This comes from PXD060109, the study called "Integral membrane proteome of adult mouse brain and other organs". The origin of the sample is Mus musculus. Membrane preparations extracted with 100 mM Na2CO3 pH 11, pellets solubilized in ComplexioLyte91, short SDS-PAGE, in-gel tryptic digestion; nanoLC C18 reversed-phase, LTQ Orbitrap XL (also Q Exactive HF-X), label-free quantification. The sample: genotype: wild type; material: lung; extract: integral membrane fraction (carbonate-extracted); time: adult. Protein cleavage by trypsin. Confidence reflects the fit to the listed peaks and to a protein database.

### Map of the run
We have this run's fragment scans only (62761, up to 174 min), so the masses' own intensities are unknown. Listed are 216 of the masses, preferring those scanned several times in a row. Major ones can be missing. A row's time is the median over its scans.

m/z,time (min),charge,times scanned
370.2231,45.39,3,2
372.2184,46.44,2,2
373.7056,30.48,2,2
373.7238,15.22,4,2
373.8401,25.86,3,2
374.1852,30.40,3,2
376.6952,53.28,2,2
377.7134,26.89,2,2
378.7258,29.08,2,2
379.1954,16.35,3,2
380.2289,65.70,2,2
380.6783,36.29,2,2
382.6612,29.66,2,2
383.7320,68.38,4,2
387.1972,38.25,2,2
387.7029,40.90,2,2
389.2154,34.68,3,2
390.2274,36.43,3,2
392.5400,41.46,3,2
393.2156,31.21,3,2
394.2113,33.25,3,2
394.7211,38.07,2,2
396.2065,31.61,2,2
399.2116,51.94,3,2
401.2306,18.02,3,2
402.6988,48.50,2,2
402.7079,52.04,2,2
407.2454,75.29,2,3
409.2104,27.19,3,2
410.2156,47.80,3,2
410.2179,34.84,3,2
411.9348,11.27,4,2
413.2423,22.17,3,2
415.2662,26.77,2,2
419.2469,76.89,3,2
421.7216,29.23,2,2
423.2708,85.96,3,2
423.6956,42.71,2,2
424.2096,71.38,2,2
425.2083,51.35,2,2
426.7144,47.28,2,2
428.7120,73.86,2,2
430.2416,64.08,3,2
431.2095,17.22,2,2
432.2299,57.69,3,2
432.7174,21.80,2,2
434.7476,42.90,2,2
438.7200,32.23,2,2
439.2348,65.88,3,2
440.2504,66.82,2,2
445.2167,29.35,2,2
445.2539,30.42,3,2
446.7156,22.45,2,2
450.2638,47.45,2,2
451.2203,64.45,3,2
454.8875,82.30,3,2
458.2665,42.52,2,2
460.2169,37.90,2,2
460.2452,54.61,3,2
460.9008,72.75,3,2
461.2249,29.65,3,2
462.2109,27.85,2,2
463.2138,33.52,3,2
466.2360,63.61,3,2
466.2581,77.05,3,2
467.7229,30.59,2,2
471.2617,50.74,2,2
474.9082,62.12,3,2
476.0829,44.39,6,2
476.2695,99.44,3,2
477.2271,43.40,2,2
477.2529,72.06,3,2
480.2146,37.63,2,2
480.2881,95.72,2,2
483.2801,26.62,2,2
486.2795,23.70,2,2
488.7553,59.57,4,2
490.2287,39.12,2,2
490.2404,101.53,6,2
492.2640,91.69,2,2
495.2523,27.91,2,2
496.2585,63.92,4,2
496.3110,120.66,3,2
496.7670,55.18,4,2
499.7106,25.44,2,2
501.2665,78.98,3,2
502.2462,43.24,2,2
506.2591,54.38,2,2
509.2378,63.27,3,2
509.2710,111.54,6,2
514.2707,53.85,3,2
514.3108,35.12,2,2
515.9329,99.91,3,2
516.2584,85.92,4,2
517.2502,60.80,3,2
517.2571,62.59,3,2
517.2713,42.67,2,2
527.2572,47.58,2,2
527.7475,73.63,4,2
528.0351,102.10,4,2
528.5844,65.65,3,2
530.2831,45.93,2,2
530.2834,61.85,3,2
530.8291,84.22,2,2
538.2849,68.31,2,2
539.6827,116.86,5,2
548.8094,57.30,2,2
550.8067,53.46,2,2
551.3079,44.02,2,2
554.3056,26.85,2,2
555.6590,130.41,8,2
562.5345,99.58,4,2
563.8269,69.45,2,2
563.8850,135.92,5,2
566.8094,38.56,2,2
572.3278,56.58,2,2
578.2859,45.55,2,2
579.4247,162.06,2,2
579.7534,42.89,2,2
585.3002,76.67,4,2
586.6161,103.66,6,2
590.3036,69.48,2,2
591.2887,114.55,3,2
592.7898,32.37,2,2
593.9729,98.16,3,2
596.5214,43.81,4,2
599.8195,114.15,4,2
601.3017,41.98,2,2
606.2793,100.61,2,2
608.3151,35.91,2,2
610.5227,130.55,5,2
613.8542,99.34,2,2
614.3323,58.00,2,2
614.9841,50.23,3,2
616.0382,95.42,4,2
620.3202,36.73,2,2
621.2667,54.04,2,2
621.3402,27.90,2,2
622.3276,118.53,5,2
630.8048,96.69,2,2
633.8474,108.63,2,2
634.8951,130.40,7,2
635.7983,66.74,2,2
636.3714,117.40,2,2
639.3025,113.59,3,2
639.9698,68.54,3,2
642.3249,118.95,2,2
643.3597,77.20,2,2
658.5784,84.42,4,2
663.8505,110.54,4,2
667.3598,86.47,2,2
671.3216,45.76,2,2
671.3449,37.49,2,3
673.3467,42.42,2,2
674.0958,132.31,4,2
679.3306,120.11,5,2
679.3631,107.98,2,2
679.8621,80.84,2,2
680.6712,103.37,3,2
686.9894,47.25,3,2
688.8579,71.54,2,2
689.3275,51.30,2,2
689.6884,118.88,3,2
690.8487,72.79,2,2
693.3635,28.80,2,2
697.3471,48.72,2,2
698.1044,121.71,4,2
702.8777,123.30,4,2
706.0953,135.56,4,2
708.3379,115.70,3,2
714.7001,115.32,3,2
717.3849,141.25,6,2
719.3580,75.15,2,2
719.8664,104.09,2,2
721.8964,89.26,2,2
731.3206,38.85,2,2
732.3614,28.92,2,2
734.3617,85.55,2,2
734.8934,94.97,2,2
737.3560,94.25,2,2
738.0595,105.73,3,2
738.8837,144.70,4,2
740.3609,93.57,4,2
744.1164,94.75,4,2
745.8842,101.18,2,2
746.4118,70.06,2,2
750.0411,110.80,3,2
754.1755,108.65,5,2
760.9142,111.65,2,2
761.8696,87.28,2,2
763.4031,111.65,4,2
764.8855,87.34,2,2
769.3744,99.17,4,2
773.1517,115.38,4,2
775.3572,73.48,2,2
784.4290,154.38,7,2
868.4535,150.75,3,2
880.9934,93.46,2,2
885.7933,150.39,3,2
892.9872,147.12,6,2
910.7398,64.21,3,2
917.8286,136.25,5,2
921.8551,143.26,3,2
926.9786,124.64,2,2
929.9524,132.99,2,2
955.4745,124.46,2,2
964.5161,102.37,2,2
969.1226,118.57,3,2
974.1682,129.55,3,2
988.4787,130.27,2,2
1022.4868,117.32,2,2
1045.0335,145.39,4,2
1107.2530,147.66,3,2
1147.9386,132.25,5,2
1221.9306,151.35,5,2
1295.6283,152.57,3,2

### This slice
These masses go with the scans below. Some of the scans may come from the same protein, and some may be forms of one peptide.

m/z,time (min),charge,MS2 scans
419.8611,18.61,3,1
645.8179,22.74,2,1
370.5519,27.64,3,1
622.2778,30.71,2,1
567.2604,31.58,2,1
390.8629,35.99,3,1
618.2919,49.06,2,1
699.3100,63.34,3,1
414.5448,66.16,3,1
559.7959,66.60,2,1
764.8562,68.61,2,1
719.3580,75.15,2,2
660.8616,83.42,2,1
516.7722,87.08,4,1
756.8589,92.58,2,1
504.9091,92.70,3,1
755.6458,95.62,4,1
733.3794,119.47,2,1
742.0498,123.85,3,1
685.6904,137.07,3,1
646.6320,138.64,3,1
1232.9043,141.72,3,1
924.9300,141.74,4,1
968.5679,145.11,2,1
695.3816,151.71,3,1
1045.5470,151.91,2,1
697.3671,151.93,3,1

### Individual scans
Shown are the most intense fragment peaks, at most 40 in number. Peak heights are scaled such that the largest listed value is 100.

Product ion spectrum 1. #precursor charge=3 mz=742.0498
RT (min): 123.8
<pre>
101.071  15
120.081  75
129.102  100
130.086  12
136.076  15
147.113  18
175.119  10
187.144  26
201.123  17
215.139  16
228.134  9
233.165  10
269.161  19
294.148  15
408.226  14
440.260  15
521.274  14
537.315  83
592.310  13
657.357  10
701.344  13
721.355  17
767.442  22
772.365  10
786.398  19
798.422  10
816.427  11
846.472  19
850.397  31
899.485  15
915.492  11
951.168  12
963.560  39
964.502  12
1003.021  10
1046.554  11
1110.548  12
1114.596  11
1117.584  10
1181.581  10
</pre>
Explained peaks:
y1 +K: 147.113
y2 +M[Oxidation]: 294.148
y4 +NL: 521.274
y5 +A: 592.310
y6 +E: 721.355
y7 +E: 850.397
y9 +FL: 1110.548
y10 +A: 1181.581
b2 +TL: 215.139
b8: 816.427
b9 +V: 915.492
b11 +QA: 1114.596
y1-H2O: 129.102
y1-NH3: 130.086
y6-CH4SO: 657.357
y7-CH4SO: 786.398
y8-CH4SO: 899.485
y9-CH4SO: 1046.554
y10-CH4SO: 1117.584
b8-H2O: 798.422
a2: 187.144
imm Q: 101.071
imm F: 120.081
Hits:
#1 TLKPGTMSVQAFLEEANLM[Oxidation]K (99%)
From: Tyrosine-protein kinase Lyn (Lyn, P25911)
Likely also present: KPAAGLSAAPVPPAAAPLLDFSSDSVPPAPR/4 at m/z 742.65, with y1 175.119, y4 440.260, y5 537.315, b9 767.442, b11 963.560

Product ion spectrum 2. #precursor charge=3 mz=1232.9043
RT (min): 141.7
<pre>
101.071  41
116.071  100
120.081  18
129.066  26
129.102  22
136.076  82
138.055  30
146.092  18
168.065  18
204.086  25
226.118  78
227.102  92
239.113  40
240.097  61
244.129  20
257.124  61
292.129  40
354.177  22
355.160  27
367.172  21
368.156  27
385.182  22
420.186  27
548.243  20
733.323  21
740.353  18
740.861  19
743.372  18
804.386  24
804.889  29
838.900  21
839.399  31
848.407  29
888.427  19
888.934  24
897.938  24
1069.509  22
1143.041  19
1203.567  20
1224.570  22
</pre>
Explained peaks:
y1 +P: 116.071
y2 +Q: 244.129
b6: 743.372
b10: 1203.567
b12^2 +YL: 740.353
b13^2 +Q: 804.386
y2-H2O: 226.118
y2-NH3: 227.102
y3-H2O: 354.177
y3-NH3: 355.160
b14-H2O^2: 838.900
b14-NH3^2: 839.399
b15-H2O^2: 888.427
b15-NH3^2: 888.934
internal QQQ: 385.182
internal QYQ: 420.186
internal QYQQ: 548.243
imm Q: 101.071
imm F: 120.081
imm Y: 136.076
b12^2+i: 740.861
b13^2+i: 804.889
Hits:
#1 EKAEERPTFDYLQSVLDDFYTATEGQYQQQP (60%)
From: Tyrosine-protein kinase Lyn (Lyn, P25911), if the peptide is right

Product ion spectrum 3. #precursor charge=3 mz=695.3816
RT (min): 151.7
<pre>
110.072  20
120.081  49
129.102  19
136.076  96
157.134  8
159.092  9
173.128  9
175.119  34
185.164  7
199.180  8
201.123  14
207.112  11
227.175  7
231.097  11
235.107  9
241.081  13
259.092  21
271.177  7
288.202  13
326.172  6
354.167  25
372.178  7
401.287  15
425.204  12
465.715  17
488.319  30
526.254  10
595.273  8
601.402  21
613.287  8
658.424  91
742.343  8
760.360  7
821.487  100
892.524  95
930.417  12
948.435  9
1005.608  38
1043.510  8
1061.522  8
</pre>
Explained peaks:
y1 +R: 175.119
y2 +I: 288.202
y3 +L: 401.287
y4 +S: 488.319
y5 +L: 601.402
y6 +G: 658.424
y7 +Y: 821.487
y8 +A: 892.524
y9 +L: 1005.608
b2 +EE: 259.092
b3 +L: 372.178
y2-NH3: 271.177
b2-H2O: 241.081
b3-H2O: 354.167
b4-H2O: 425.204
b5-H2O: 526.254
b6-H2O: 613.287
b9-H2O: 948.435
b10-H2O: 1061.522
a2: 231.097
internal SL-CO: 173.128
internal LL-CO: 199.180
internal SL: 201.123
internal SF-CO: 207.112
internal LL: 227.175
internal SF: 235.107
imm F: 120.081
imm Y: 136.076
Hits:
#1 EELATSFTSLLAYGLSLIR (99%)
From: Protein unc-13 homolog D (Unc13d, B2RUP2)

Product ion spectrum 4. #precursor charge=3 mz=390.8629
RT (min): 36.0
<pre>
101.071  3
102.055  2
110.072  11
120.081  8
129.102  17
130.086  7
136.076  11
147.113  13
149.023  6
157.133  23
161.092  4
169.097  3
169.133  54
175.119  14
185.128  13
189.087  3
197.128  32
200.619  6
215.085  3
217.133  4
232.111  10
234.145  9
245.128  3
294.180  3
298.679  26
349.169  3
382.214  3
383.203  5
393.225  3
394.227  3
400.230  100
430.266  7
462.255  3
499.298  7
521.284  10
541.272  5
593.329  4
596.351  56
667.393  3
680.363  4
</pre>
Explained peaks:
y1 +K: 147.113
y2 +S: 234.145
y3 +D: 349.169
y4 +L: 462.255
y1-H2O: 129.102
y1-NH3: 130.086
imm Q: 101.071
imm H: 110.072
Hits:
#1 NTDHIQLDSK (90%)
From: Ras-related protein Rab-43 (Rab43, Q8CG50)

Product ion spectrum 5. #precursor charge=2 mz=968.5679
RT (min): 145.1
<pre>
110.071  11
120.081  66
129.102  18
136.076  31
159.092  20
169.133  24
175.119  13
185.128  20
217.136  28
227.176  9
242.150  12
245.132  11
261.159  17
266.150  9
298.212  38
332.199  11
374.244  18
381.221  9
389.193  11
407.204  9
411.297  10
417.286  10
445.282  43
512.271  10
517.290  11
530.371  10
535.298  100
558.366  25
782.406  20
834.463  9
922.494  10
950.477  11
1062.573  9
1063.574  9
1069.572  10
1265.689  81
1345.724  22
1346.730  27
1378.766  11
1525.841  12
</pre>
Explained peaks:
y4: 445.282
y9: 922.494
y10 +F: 1069.572
y12 +PV: 1265.689
y13 +L: 1378.766
y14 +F: 1525.841
b2 +LA: 185.128
b3 +I: 298.212
b4 +I: 411.297
b5 +F: 558.366
y1-H2O: 129.102
a5: 530.371
internal IIF: 374.244
imm F: 120.081
Hits:
#1 LAIIFLPVFTFTAGNALK (90%)
From: Presenilin-associated rhomboid-like protein, mitochondrial (Parl, Q5XJY4)
Likely also present: IMSSPWGEMYNIFPSVLDWIPGPHK/3 at m/z 967.81, with b2 245.132, y5 535.298, y7 834.463, y9 1062.573, y12 1345.724

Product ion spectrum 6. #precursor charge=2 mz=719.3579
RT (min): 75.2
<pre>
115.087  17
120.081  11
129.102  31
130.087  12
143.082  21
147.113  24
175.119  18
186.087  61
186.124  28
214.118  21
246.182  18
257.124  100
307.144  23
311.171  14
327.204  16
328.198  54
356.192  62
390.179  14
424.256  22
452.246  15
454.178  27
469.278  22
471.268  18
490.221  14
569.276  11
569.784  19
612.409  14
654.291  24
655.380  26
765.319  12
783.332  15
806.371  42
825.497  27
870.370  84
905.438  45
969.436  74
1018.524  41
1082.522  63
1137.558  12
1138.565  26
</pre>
Explained peaks:
y1 +K: 147.113
y2 +C[Carbamidomethyl]: 307.144
y3 +M[Oxidation]: 454.178
y5 +SL: 654.291
y6 +E: 783.332
y7 +S: 870.370
y8 +V: 969.436
y9 +L: 1082.522
b2 +AA: 143.082
b3 +N: 257.124
b4 +V: 356.192
b5 +L: 469.278
b7 +VS: 655.380
y1-H2O: 129.102
y1-NH3: 130.087
y3-CH4SO: 390.179
y6-H2O: 765.319
y7-CH4SO: 806.371
y8-CH4SO: 905.438
y9-CH4SO: 1018.524
b5-NH3: 452.246
a2: 115.087
a4: 328.198
internal AN: 186.087
internal NV-CO: 186.124
internal NV: 214.118
internal NVL: 327.204
Hits:
#1 AANVLVSESLM[Oxidation]C[Carbamidomethyl]K (99%)
From: Tyrosine-protein kinase Lyn (Lyn, P25911)

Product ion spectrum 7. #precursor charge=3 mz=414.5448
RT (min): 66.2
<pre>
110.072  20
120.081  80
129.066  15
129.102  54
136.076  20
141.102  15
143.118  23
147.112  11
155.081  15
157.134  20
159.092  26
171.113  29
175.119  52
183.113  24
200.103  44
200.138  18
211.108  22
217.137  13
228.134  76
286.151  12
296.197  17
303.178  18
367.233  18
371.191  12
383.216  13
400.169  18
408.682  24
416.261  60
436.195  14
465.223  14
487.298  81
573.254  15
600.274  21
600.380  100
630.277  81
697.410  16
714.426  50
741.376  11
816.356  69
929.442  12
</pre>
Explained peaks:
y1 +R: 175.119
y3 +TC[Carbamidomethyl]: 436.195
y4 +H: 573.254
y5 +G: 630.277
y6 +W: 816.356
y6^2: 408.682
y7 +L: 929.442
y7^2: 465.223
b2 +LG: 171.113
y6-NH3^2: 400.169
a2: 143.118
internal GAA: 200.103
imm H: 110.072
imm W: 159.092
Hits:
#1 LGAALWGHTC[Carbamidomethyl]R (99%)
From: Protein tyrosine phosphatase receptor type C-associated protein (Ptprcap, Q64697)

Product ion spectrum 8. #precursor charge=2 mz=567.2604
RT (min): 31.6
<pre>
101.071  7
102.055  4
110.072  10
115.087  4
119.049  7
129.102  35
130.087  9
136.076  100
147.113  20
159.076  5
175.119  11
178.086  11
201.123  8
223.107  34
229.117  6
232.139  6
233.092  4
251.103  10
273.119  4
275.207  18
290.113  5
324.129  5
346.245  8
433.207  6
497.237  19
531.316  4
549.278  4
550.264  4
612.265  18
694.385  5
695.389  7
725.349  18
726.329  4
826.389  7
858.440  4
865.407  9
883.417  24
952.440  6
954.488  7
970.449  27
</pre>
Explained peaks:
y1 +K: 147.113
y2 +K: 275.207
y3 +A: 346.245
y4 +C[Trioxidation]: 497.237
y5 +D: 612.265
y6 +L: 725.349
y7 +T: 826.389
y8 +G: 883.417
y9 +S: 970.449
b2 +YS: 251.103
y1-H2O: 129.102
y1-NH3: 130.087
y8-H2O: 865.407
y8-H2O^2: 433.207
y9-H2O: 952.440
b2-H2O: 233.092
b3-H2O: 290.113
a2: 223.107
internal GT: 159.076
internal LD-CO: 201.123
internal LD: 229.117
imm Y: 136.076
Hits:
#1 YSGTLDC[Trioxidation]AKK (90%)
From: Mitochondrial carnitine/acylcarnitine carrier protein (Slc25a20, Q9Z2Z6)

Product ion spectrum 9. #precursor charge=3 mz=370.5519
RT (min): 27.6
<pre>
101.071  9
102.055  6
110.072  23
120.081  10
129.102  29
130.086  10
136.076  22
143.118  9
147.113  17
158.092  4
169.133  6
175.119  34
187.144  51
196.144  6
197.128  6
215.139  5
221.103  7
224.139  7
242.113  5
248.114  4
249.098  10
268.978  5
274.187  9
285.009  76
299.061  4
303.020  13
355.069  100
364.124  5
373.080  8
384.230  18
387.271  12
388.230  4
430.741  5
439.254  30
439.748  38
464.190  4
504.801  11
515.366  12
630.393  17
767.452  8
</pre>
Explained peaks:
y1 +R: 175.119
y2 +V: 274.187
y3 +L: 387.271
y4 +K: 515.366
y5 +D: 630.393
y6 +H: 767.452
y6^2: 384.230
y8^2 +LQ: 504.801
b2 +TL: 215.139
y1-NH3: 158.092
y7-H2O^2: 439.254
y7-NH3^2: 439.748
b2-H2O: 197.128
a2: 187.144
imm Q: 101.071
imm H: 110.072
Hits:
#1 TLQHDKLVR (99%)
From: Tyrosine-protein kinase Lyn (Lyn, P25911)

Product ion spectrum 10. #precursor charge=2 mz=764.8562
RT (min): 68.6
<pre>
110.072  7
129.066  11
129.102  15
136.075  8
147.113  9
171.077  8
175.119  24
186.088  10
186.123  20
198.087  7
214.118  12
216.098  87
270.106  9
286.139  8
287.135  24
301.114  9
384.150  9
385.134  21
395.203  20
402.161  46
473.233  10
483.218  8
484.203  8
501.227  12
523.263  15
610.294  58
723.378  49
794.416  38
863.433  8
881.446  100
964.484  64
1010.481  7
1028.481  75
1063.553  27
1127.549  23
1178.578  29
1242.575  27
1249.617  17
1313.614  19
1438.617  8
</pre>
Explained peaks:
y1 +R: 175.119
y3 +GY: 395.203
y4 +Q: 523.263
y5 +S: 610.294
y6 +L: 723.378
y7 +A: 794.416
y8 +S: 881.446
y9 +M[Oxidation]: 1028.481
y10 +V: 1127.549
y11 +D: 1242.575
y12 +A: 1313.614
b2 +TN: 216.098
b3 +A: 287.135
b4 +D: 402.161
b5 +V: 501.227
y8-H2O: 863.433
y9-CH4SO: 964.484
y10-CH4SO: 1063.553
y11-CH4SO: 1178.578
y12-CH4SO: 1249.617
b2-H2O: 198.087
b3-NH3: 270.106
b4-H2O: 384.150
b4-NH3: 385.134
b5-H2O: 483.218
b5-NH3: 484.203
a5: 473.233
internal NA: 186.088
internal ADV: 286.139
internal NAD: 301.114
imm Y: 136.075
Hits:
#1 TNADVM[Oxidation]SALSQGYR (99%)
From: Tyrosine-protein kinase Lyn (Lyn, P25911)

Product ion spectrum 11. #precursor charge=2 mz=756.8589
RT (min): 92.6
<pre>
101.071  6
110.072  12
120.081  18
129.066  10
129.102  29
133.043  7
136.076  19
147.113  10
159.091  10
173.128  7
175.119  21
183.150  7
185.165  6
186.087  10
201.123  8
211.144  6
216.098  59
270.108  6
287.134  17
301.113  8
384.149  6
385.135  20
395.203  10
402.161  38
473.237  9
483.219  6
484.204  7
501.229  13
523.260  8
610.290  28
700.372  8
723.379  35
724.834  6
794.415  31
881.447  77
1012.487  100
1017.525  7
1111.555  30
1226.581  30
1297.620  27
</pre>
Compared with scan 10, the neutral mass is about 15.99 Da lighter. Recurring here: scan 10's b5, y1, y3, y4, y5, y6, y7 and y8. Shifted by that mass: that scan's y9 to 1012.487, y10 to 1111.555, y11 to 1226.581, y12 to 1297.620.
Explained peaks:
y1 +R: 175.119
y3 +GY: 395.203
y4 +Q: 523.260
y5 +S: 610.290
y6 +L: 723.379
y7 +A: 794.415
y8 +S: 881.447
y9 +M: 1012.487
y10 +V: 1111.555
y11 +D: 1226.581
y12 +A: 1297.620
b2 +TN: 216.098
b3 +A: 287.134
b4 +D: 402.161
b5 +V: 501.229
b3-NH3: 270.108
b4-H2O: 384.149
b4-NH3: 385.135
b5-H2O: 483.219
b5-NH3: 484.204
a5: 473.237
internal LS-CO: 173.128
internal NA: 186.087
internal LS: 201.123
internal NAD: 301.113
imm Q: 101.071
imm Y: 136.076
Hits:
#1 TNADVMSALSQGYR (99%)
From: Tyrosine-protein kinase Lyn (Lyn, P25911)

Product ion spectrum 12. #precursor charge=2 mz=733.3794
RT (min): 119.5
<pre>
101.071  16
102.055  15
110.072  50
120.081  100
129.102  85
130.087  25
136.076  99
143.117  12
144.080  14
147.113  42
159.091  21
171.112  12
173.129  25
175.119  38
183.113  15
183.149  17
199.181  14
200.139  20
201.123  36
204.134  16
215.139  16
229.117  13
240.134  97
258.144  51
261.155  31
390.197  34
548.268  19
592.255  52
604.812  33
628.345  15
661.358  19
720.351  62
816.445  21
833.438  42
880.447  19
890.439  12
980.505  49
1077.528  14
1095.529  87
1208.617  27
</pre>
Explained peaks:
y1 +K: 147.113
y2 +G: 204.134
y3 +G: 261.155
y4 +E: 390.197
y6 +SD: 592.255
y7 +K: 720.351
y8 +L: 833.438
y9 +F: 980.505
y10 +D: 1095.529
y10^2: 548.268
y11 +L: 1208.617
y11^2: 604.812
y12^2 +L: 661.358
b3 +GSL: 258.144
y1-H2O: 129.102
y1-NH3: 130.087
y10-H2O: 1077.528
b3-H2O: 240.134
internal SL-CO: 173.129
internal SL-H2O: 183.113
internal SL: 201.123
internal LD: 229.117
imm E: 102.055
imm F: 120.081
Hits:
#1 GSLLDFLKSDEGGK (99%)
From: Tyrosine-protein kinase Lyn (Lyn, P25911)

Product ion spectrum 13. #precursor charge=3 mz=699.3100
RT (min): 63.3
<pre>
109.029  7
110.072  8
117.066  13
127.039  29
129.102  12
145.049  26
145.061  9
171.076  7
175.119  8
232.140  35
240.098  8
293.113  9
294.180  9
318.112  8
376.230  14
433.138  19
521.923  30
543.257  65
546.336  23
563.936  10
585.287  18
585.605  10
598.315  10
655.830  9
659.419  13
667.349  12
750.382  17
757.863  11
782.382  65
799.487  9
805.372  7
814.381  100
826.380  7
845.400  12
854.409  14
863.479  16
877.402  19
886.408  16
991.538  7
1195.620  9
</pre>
Explained peaks: no assignments
Hits: no confident match

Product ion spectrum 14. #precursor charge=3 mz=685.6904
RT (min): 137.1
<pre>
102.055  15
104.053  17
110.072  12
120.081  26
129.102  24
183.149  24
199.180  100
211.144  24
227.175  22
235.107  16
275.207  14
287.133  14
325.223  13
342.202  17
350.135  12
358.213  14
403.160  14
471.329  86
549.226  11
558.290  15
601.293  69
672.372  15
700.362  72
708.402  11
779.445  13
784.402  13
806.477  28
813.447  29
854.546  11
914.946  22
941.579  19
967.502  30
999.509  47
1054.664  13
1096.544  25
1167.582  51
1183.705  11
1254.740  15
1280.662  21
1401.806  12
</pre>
Explained peaks:
y5: 708.402
y6 +A: 779.445
y8 +GM: 967.502
y9 +E: 1096.544
y10 +A: 1167.582
y11 +I: 1280.662
y16^2: 914.946
b2 +LI: 227.175
b3 +D: 342.202
y1-H2O: 129.102
b5-H2O: 558.290
a2: 199.180
internal SAQ: 287.133
internal DFS: 350.135
imm E: 102.055
imm M: 104.053
imm F: 120.081
Hits:
#1 LIDFSAQIAEGMAYIERK (90%)
From: Tyrosine-protein kinase Lyn (Lyn, P25911)
Likely also present: SRDIEVLEGMPLFAELSGNLVPVKK/4 at m/z 686.13, with y2 275.207, y4 471.329, b5 601.293, b6 700.362, b7 813.447, y8 854.546, y9 941.579, b9 999.509, y10 1054.664, y11 1183.705, y12 1254.740, y13 1401.806

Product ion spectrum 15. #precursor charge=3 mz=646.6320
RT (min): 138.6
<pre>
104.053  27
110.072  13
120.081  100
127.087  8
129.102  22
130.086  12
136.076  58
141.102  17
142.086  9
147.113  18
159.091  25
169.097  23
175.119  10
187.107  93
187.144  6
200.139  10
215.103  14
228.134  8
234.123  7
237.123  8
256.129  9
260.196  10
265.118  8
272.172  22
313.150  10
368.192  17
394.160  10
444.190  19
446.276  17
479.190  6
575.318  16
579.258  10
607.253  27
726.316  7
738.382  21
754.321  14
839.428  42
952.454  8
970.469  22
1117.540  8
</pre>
Explained peaks:
y1 +K: 147.113
y2 +L: 260.196
y3 +W: 446.276
y4 +E: 575.318
y5 +Y: 738.382
y6 +T: 839.428
y7 +M: 970.469
y8 +F: 1117.540
b2 +DV: 215.103
y1-H2O: 129.102
y1-NH3: 130.086
y7-H2O: 952.454
y11-NH3^2: 726.316
a2: 187.107
internal PA-CO: 141.102
internal PA: 169.097
internal TY-CO: 237.123
internal PAS: 256.129
internal TY: 265.118
internal PASG: 313.150
internal TYE: 394.160
internal PASGM: 444.190
internal YEW: 479.190
internal PASGMY: 607.253
imm M: 104.053
imm F: 120.081
imm Y: 136.076
imm W: 159.091
Hits:
#1 DVPASGMYFMTYEWLK (99%)
From: Mitochondrial carnitine/acylcarnitine carrier protein (Slc25a20, Q9Z2Z6)

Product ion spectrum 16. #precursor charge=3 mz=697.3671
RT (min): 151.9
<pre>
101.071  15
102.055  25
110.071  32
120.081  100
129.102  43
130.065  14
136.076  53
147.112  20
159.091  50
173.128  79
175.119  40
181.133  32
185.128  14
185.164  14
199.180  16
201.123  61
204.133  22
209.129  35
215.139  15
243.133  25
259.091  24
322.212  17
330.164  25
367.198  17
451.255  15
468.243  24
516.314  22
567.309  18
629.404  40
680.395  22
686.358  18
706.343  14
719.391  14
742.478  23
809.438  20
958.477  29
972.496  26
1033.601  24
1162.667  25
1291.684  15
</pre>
Explained peaks:
y1 +K: 147.112
y2 +G: 204.133
y3 +Y: 367.198
y4 +T: 468.243
y5 +V: 567.309
y6 +I: 680.395
y7 +E: 809.438
y8 +Y: 972.496
y1-H2O: 129.102
imm E: 102.055
imm F: 120.081
imm Y: 136.076
imm W: 159.091
Hits:
#1 SDVWSFGILLYEIVTYGK (90%)
From: Tyrosine-protein kinase Lyn (Lyn, P25911)

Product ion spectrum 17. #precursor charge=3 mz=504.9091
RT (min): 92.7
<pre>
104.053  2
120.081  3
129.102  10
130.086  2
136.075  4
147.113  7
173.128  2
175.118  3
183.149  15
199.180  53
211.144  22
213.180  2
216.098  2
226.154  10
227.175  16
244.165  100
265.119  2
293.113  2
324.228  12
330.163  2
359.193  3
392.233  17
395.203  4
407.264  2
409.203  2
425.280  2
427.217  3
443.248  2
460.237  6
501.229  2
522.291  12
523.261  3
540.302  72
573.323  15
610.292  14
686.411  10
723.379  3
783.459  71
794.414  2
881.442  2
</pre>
The same neutral mass as scan 11, at another charge and at about the same time. The peaks in common include scan 11's b5, y1, y3, y4, y5, y6, y7 and y8.
Explained peaks:
y1 +R: 175.118
y3 +GY: 395.203
y4 +Q: 523.261
y5 +S: 610.292
y6 +L: 723.379
y7 +A: 794.414
y8 +S: 881.442
b2 +TN: 216.098
b5 +ADV: 501.229
imm M: 104.053
imm Y: 136.075
Hits:
#1 TNADVMSALSQGYR (90%)
From: Tyrosine-protein kinase Lyn (Lyn, P25911)
Likely also present: IIPLLTDPK/2 at m/z 505.32, with y1 147.113, b2 227.175, y2 244.165, b3 324.228, y3 359.193, y4 460.237, y5 573.323, y6 686.411, y7 783.459

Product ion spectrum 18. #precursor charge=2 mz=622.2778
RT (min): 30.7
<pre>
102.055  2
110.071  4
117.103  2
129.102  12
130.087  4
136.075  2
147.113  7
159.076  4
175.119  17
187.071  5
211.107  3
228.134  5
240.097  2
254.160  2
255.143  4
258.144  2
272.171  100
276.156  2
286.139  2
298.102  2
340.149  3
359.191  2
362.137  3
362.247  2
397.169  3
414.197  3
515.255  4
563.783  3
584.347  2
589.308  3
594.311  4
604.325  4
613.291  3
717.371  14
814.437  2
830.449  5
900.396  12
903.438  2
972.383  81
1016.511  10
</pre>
Explained peaks: no assignments
Hits: no peptide assigned

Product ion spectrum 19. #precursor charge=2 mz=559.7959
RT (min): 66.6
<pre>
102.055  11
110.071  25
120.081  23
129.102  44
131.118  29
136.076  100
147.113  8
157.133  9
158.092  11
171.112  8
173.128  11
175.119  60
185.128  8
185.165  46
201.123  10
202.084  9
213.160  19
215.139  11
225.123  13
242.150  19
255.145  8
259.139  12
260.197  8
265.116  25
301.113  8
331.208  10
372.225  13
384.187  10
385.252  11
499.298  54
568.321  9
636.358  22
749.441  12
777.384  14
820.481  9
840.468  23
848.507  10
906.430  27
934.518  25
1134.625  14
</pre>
Explained peaks:
y1 +R: 175.119
y7: 777.384
y8 +E: 906.430
b2 +VL: 213.160
y1-NH3: 158.092
a2: 185.165
imm E: 102.055
imm F: 120.081
Hits:
#1 VLETDPAFAR (90%)
From: Tyrosine-protein kinase receptor Tie-1 (Tie1, Q06806)
Likely also present: LQGSGVTVNALHPGVAR/3 at m/z 559.31, with b2 242.150, y5 499.298, y6 636.358, y7 749.441, y8 820.481, y9 934.518

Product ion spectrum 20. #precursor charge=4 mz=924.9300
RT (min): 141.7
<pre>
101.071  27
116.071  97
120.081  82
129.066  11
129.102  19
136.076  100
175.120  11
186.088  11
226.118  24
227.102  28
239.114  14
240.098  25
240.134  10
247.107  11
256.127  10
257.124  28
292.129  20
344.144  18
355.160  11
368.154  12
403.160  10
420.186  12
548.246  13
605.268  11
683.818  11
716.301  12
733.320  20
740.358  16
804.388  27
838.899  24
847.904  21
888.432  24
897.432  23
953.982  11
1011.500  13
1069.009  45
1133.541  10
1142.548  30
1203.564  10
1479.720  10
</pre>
Explained peaks:
y1 +P: 116.071
b10: 1203.564
b11^2 +Y: 683.818
b12 +L: 1479.720
b12^2: 740.358
b13^2 +Q: 804.388
b14^2 +S: 847.904
b15^2 +V: 897.432
b16^2 +L: 953.982
b17^2 +D: 1011.500
b18^2 +D: 1069.009
b19^2 +F: 1142.548
y2-H2O: 226.118
y2-NH3: 227.102
y3-NH3: 355.160
b2-H2O: 240.134
b14-H2O^2: 838.899
b15-H2O^2: 888.432
b19-H2O^2: 1133.541
internal GQ: 186.088
internal QQ: 257.124
internal QY: 292.129
internal LDD: 344.144
internal QYQ: 420.186
internal QYQQ: 548.246
imm Q: 101.071
imm F: 120.081
imm Y: 136.076
Hits:
#1 EKAEERPTFDYLQSVLDDFYTATEGQYQQQP (90%)
From: Tyrosine-protein kinase Lyn (Lyn, P25911)

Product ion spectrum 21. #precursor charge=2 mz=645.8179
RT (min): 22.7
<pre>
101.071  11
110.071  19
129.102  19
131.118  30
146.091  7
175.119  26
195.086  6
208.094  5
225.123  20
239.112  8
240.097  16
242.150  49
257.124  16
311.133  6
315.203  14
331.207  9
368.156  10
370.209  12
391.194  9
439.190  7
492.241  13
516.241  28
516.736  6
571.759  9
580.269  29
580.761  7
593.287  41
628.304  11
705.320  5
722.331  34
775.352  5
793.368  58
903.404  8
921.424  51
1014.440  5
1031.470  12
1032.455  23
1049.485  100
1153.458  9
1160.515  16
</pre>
Explained peaks:
y1 +R: 175.119
y3 +SE: 391.194
y4 +T: 492.241
y5 +T: 593.287
y6 +E: 722.331
y7 +A: 793.368
y8 +Q: 921.424
y9 +Q: 1049.485
b2 +IQ: 242.150
b3 +Q: 370.209
y7-H2O: 775.352
y9-H2O: 1031.470
y9-NH3: 1032.455
y9-H2O^2: 516.241
y9-NH3^2: 516.736
y10-NH3: 1160.515
y10-H2O^2: 580.269
y10-NH3^2: 580.761
b2-NH3: 225.123
internal QQ: 257.124
imm Q: 101.071
Hits:
#1 IQQQAETTSER (99%)
From: Protein unc-13 homolog D (Unc13d, B2RUP2)

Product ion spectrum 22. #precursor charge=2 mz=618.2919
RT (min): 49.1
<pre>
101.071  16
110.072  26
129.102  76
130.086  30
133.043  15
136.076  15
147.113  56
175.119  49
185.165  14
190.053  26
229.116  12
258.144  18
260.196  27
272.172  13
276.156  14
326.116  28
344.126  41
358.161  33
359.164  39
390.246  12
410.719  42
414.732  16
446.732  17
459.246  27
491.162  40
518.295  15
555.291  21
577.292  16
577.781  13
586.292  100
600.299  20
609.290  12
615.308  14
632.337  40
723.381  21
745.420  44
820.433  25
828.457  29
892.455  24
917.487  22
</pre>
Explained peaks:
y1 +R: 175.119
y5: 555.291
y7 +PA: 723.381
y8 +P: 820.433
y8^2: 410.719
y9 +P: 917.487
y9^2: 459.246
b1 +[Acetyl]-M[Oxidation]: 190.053
precursor-CH4SO^2: 586.292
precursor-H2O^2: 609.290
Hits:
#1 [Acetyl]-M[Oxidation]EPPPAPGPER (65%)
From: Lipid droplet-regulating VLDL assembly factor AUP1 (Aup1, P70295), if the peptide is right

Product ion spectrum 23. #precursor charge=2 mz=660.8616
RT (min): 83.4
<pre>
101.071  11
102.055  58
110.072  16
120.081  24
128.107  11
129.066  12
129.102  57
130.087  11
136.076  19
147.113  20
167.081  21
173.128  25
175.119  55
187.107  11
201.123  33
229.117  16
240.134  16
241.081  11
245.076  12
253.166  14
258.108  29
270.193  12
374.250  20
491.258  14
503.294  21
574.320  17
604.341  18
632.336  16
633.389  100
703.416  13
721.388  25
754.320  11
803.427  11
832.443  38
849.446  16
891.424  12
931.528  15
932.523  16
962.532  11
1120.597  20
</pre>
Explained peaks:
y1 +K: 147.113
y5: 574.320
y6 +F: 721.388
y7 +Q: 849.446
y8 +L: 962.532
y10 +GT: 1120.597
b2 +VT: 201.123
y1-H2O: 129.102
y1-NH3: 130.087
b3-H2O: 240.134
a2: 173.128
imm Q: 101.071
imm E: 102.055
imm F: 120.081
Hits:
#1 VTGTLQFGELQK (99%)
From: Chondroitin sulfate proteoglycan 4 (Cspg4, Q8VHY0)

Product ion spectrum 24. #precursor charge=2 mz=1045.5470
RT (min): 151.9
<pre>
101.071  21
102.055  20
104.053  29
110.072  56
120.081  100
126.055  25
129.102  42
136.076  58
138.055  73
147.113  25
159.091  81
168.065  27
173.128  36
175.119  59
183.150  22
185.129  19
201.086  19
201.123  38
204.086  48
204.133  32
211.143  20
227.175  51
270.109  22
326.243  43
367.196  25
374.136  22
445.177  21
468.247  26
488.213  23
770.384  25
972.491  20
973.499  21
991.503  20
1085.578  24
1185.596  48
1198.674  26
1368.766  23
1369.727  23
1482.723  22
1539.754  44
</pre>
Same neutral mass as scan 16, at another charge and at about the same time. Recurring here: scan 16's y1, y2, y3, y4 and y8.
Explained peaks:
y1 +K: 147.113
y2 +G: 204.133
y3 +Y: 367.196
y4 +T: 468.247
y8: 972.491
y9 +L: 1085.578
y10 +L: 1198.674
y12 +GI: 1368.766
b4: 488.213
y1-H2O: 129.102
imm E: 102.055
imm F: 120.081
imm Y: 136.076
imm W: 159.091
y8+i: 973.499
Hits:
#1 SDVWSFGILLYEIVTYGK (99%)
From: Tyrosine-protein kinase Lyn (Lyn, P25911)

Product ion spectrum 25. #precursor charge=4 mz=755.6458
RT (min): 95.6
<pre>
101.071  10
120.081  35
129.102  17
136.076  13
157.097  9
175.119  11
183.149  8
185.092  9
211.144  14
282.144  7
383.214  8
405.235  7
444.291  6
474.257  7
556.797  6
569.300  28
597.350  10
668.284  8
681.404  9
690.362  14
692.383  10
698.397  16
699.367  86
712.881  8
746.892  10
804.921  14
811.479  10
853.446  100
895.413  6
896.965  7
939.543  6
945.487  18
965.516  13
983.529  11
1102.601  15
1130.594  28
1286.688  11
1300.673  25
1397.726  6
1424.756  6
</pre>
Explained peaks:
y1 +R: 175.119
y3 +AH: 383.214
y5 +TL: 597.350
y6 +T: 698.397
y7 +L: 811.479
y8 +Q: 939.543
y13: 1424.756
y13^2: 712.881
y15^2 +PS: 804.921
y16^2 +P: 853.446
y16^3: 569.300
y17^2 +S: 896.965
y18^2 +P: 945.487
b6: 681.404
b7^2 +Q: 405.235
b9 +SS: 983.529
b10 +F: 1130.594
b9-H2O: 965.516
b10-H2O^2: 556.797
a10: 1102.601
internal PS-CO: 157.097
internal PS: 185.092
internal PSP: 282.144
imm Q: 101.071
imm F: 120.081
Hits:
#1 LRPQSVQSSFPSPPSPSSDVQLTTLAHR (99%)
From: Lipid droplet-regulating VLDL assembly factor AUP1 (Aup1, P70295)

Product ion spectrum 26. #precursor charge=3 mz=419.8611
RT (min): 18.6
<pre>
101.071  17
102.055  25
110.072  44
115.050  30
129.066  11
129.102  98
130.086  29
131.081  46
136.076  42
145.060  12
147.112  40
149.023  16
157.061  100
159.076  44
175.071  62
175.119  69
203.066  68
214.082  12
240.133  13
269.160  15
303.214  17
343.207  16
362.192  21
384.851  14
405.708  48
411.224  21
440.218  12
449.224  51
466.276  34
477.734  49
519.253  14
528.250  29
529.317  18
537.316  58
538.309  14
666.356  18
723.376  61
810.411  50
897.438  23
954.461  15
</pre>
Explained peaks:
y1 +R: 175.119
y2 +K: 303.214
y3 +Y: 466.276
y4 +A: 537.316
y4^2: 269.160
y5 +E: 666.356
y6 +G: 723.376
y6^2: 362.192
y7 +S: 810.411
y7^2: 405.708
y8 +S: 897.438
y8^2: 449.224
y9 +G: 954.461
y9^2: 477.734
b2 +SD: 203.066
y8-H2O^2: 440.218
y10-H2O^2: 519.253
a2: 175.071
internal TG-CO: 131.081
internal GS: 145.060
internal TG: 159.076
imm E: 102.055
imm Y: 136.076
Hits:
#1 SDTGSSGEAYKR (99%)
From: Presenilin-associated rhomboid-like protein, mitochondrial (Parl, Q5XJY4)

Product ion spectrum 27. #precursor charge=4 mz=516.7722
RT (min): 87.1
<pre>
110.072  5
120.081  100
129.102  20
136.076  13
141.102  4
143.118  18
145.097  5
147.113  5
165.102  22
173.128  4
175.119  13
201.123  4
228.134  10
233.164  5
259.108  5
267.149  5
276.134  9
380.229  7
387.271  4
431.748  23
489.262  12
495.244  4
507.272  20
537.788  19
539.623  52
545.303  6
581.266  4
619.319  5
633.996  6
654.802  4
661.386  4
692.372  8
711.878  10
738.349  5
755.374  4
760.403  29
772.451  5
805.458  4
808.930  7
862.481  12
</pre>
Explained peaks:
y1 +R: 175.119
y3 +VL: 387.271
y7: 862.481
y7^2: 431.748
y8^2 +N[Deamidated]: 489.262
y9^2 +P: 537.788
y10^2 +Y: 619.319
y12^2 +GK: 711.878
y13^2 +P: 760.403
y13^3: 507.272
y14^2 +P: 808.930
y14^3: 539.623
b2 +FQ: 276.134
b2-NH3: 259.108
internal PPGK: 380.229
imm F: 120.081
imm Y: 136.076
Hits:
#1 FQTAPPGKYPN[Deamidated]GFRDVLR (99%)
From: Mitochondrial carnitine/acylcarnitine carrier protein (Slc25a20, Q9Z2Z6)

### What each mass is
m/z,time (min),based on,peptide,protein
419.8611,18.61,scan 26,SDTGSSGEAYKR,Parl
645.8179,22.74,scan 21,IQQQAETTSER,Unc13d
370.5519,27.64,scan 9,TLQHDKLVR,Lyn
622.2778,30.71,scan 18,not assigned,-
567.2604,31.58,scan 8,YSGTLDC[Trioxidation]AKK,Slc25a20
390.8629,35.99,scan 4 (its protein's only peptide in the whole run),NTDHIQLDSK,Rab43 (rests on one peptide)
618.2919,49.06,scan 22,[Acetyl]-M[Oxidation]EPPPAPGPER (uncertain),"Aup1, if the peptide is right"
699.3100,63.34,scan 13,not assigned,-
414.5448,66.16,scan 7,LGAALWGHTC[Carbamidomethyl]R,Ptprcap
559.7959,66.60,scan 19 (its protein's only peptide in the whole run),VLETDPAFAR,Tie1 (rests on one peptide)
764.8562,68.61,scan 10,TNADVM[Oxidation]SALSQGYR,Lyn
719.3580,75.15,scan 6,AANVLVSESLM[Oxidation]C[Carbamidomethyl]K,Lyn
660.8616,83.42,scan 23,VTGTLQFGELQK,Cspg4
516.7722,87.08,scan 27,FQTAPPGKYPN[Deamidated]GFRDVLR,Slc25a20
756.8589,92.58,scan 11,TNADVMSALSQGYR,Lyn
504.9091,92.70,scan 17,TNADVMSALSQGYR,Lyn
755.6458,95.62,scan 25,LRPQSVQSSFPSPPSPSSDVQLTTLAHR,Aup1
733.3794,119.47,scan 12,GSLLDFLKSDEGGK,Lyn
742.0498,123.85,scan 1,TLKPGTMSVQAFLEEANLM[Oxidation]K,Lyn
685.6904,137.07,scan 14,LIDFSAQIAEGMAYIERK,Lyn
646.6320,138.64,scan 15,DVPASGMYFMTYEWLK,Slc25a20
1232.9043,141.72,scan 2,EKAEERPTFDYLQSVLDDFYTATEGQYQQQP (uncertain),"Lyn, if the peptide is right"
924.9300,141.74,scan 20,EKAEERPTFDYLQSVLDDFYTATEGQYQQQP,Lyn
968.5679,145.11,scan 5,LAIIFLPVFTFTAGNALK,Parl
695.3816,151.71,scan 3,EELATSFTSLLAYGLSLIR,Unc13d
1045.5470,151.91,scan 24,SDVWSFGILLYEIVTYGK,Lyn
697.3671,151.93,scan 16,SDVWSFGILLYEIVTYGK,Lyn

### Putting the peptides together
- Scans 1, 6, 9, 10, 11, 12, 14, 16, 17, 20 and 24: 8 peptides of Tyrosine-protein kinase Lyn (Lyn, P25911). These scans cover residues 276-304, 325-338, 344-361, 370-382, 424-441, 448-461 and 482-512 of its 512 residues. Scan 2 may belong here too.
- Scans 3 and 21: 2 peptides of Protein unc-13 homolog D (Unc13d, B2RUP2). These scans cover residues 392-410 and 899-909 of its 1085 residues.
- Scans 5 and 26: 2 peptides of Presenilin-associated rhomboid-like protein, mitochondrial (Parl, Q5XJY4). These scans cover residues 63-74 and 294-311 of its 377 residues.
- Scans 8, 15 and 27: 3 peptides of Mitochondrial carnitine/acylcarnitine carrier protein (Slc25a20, Q9Z2Z6). These scans cover residues 149-158, 179-194 and 237-254 of its 301 residues.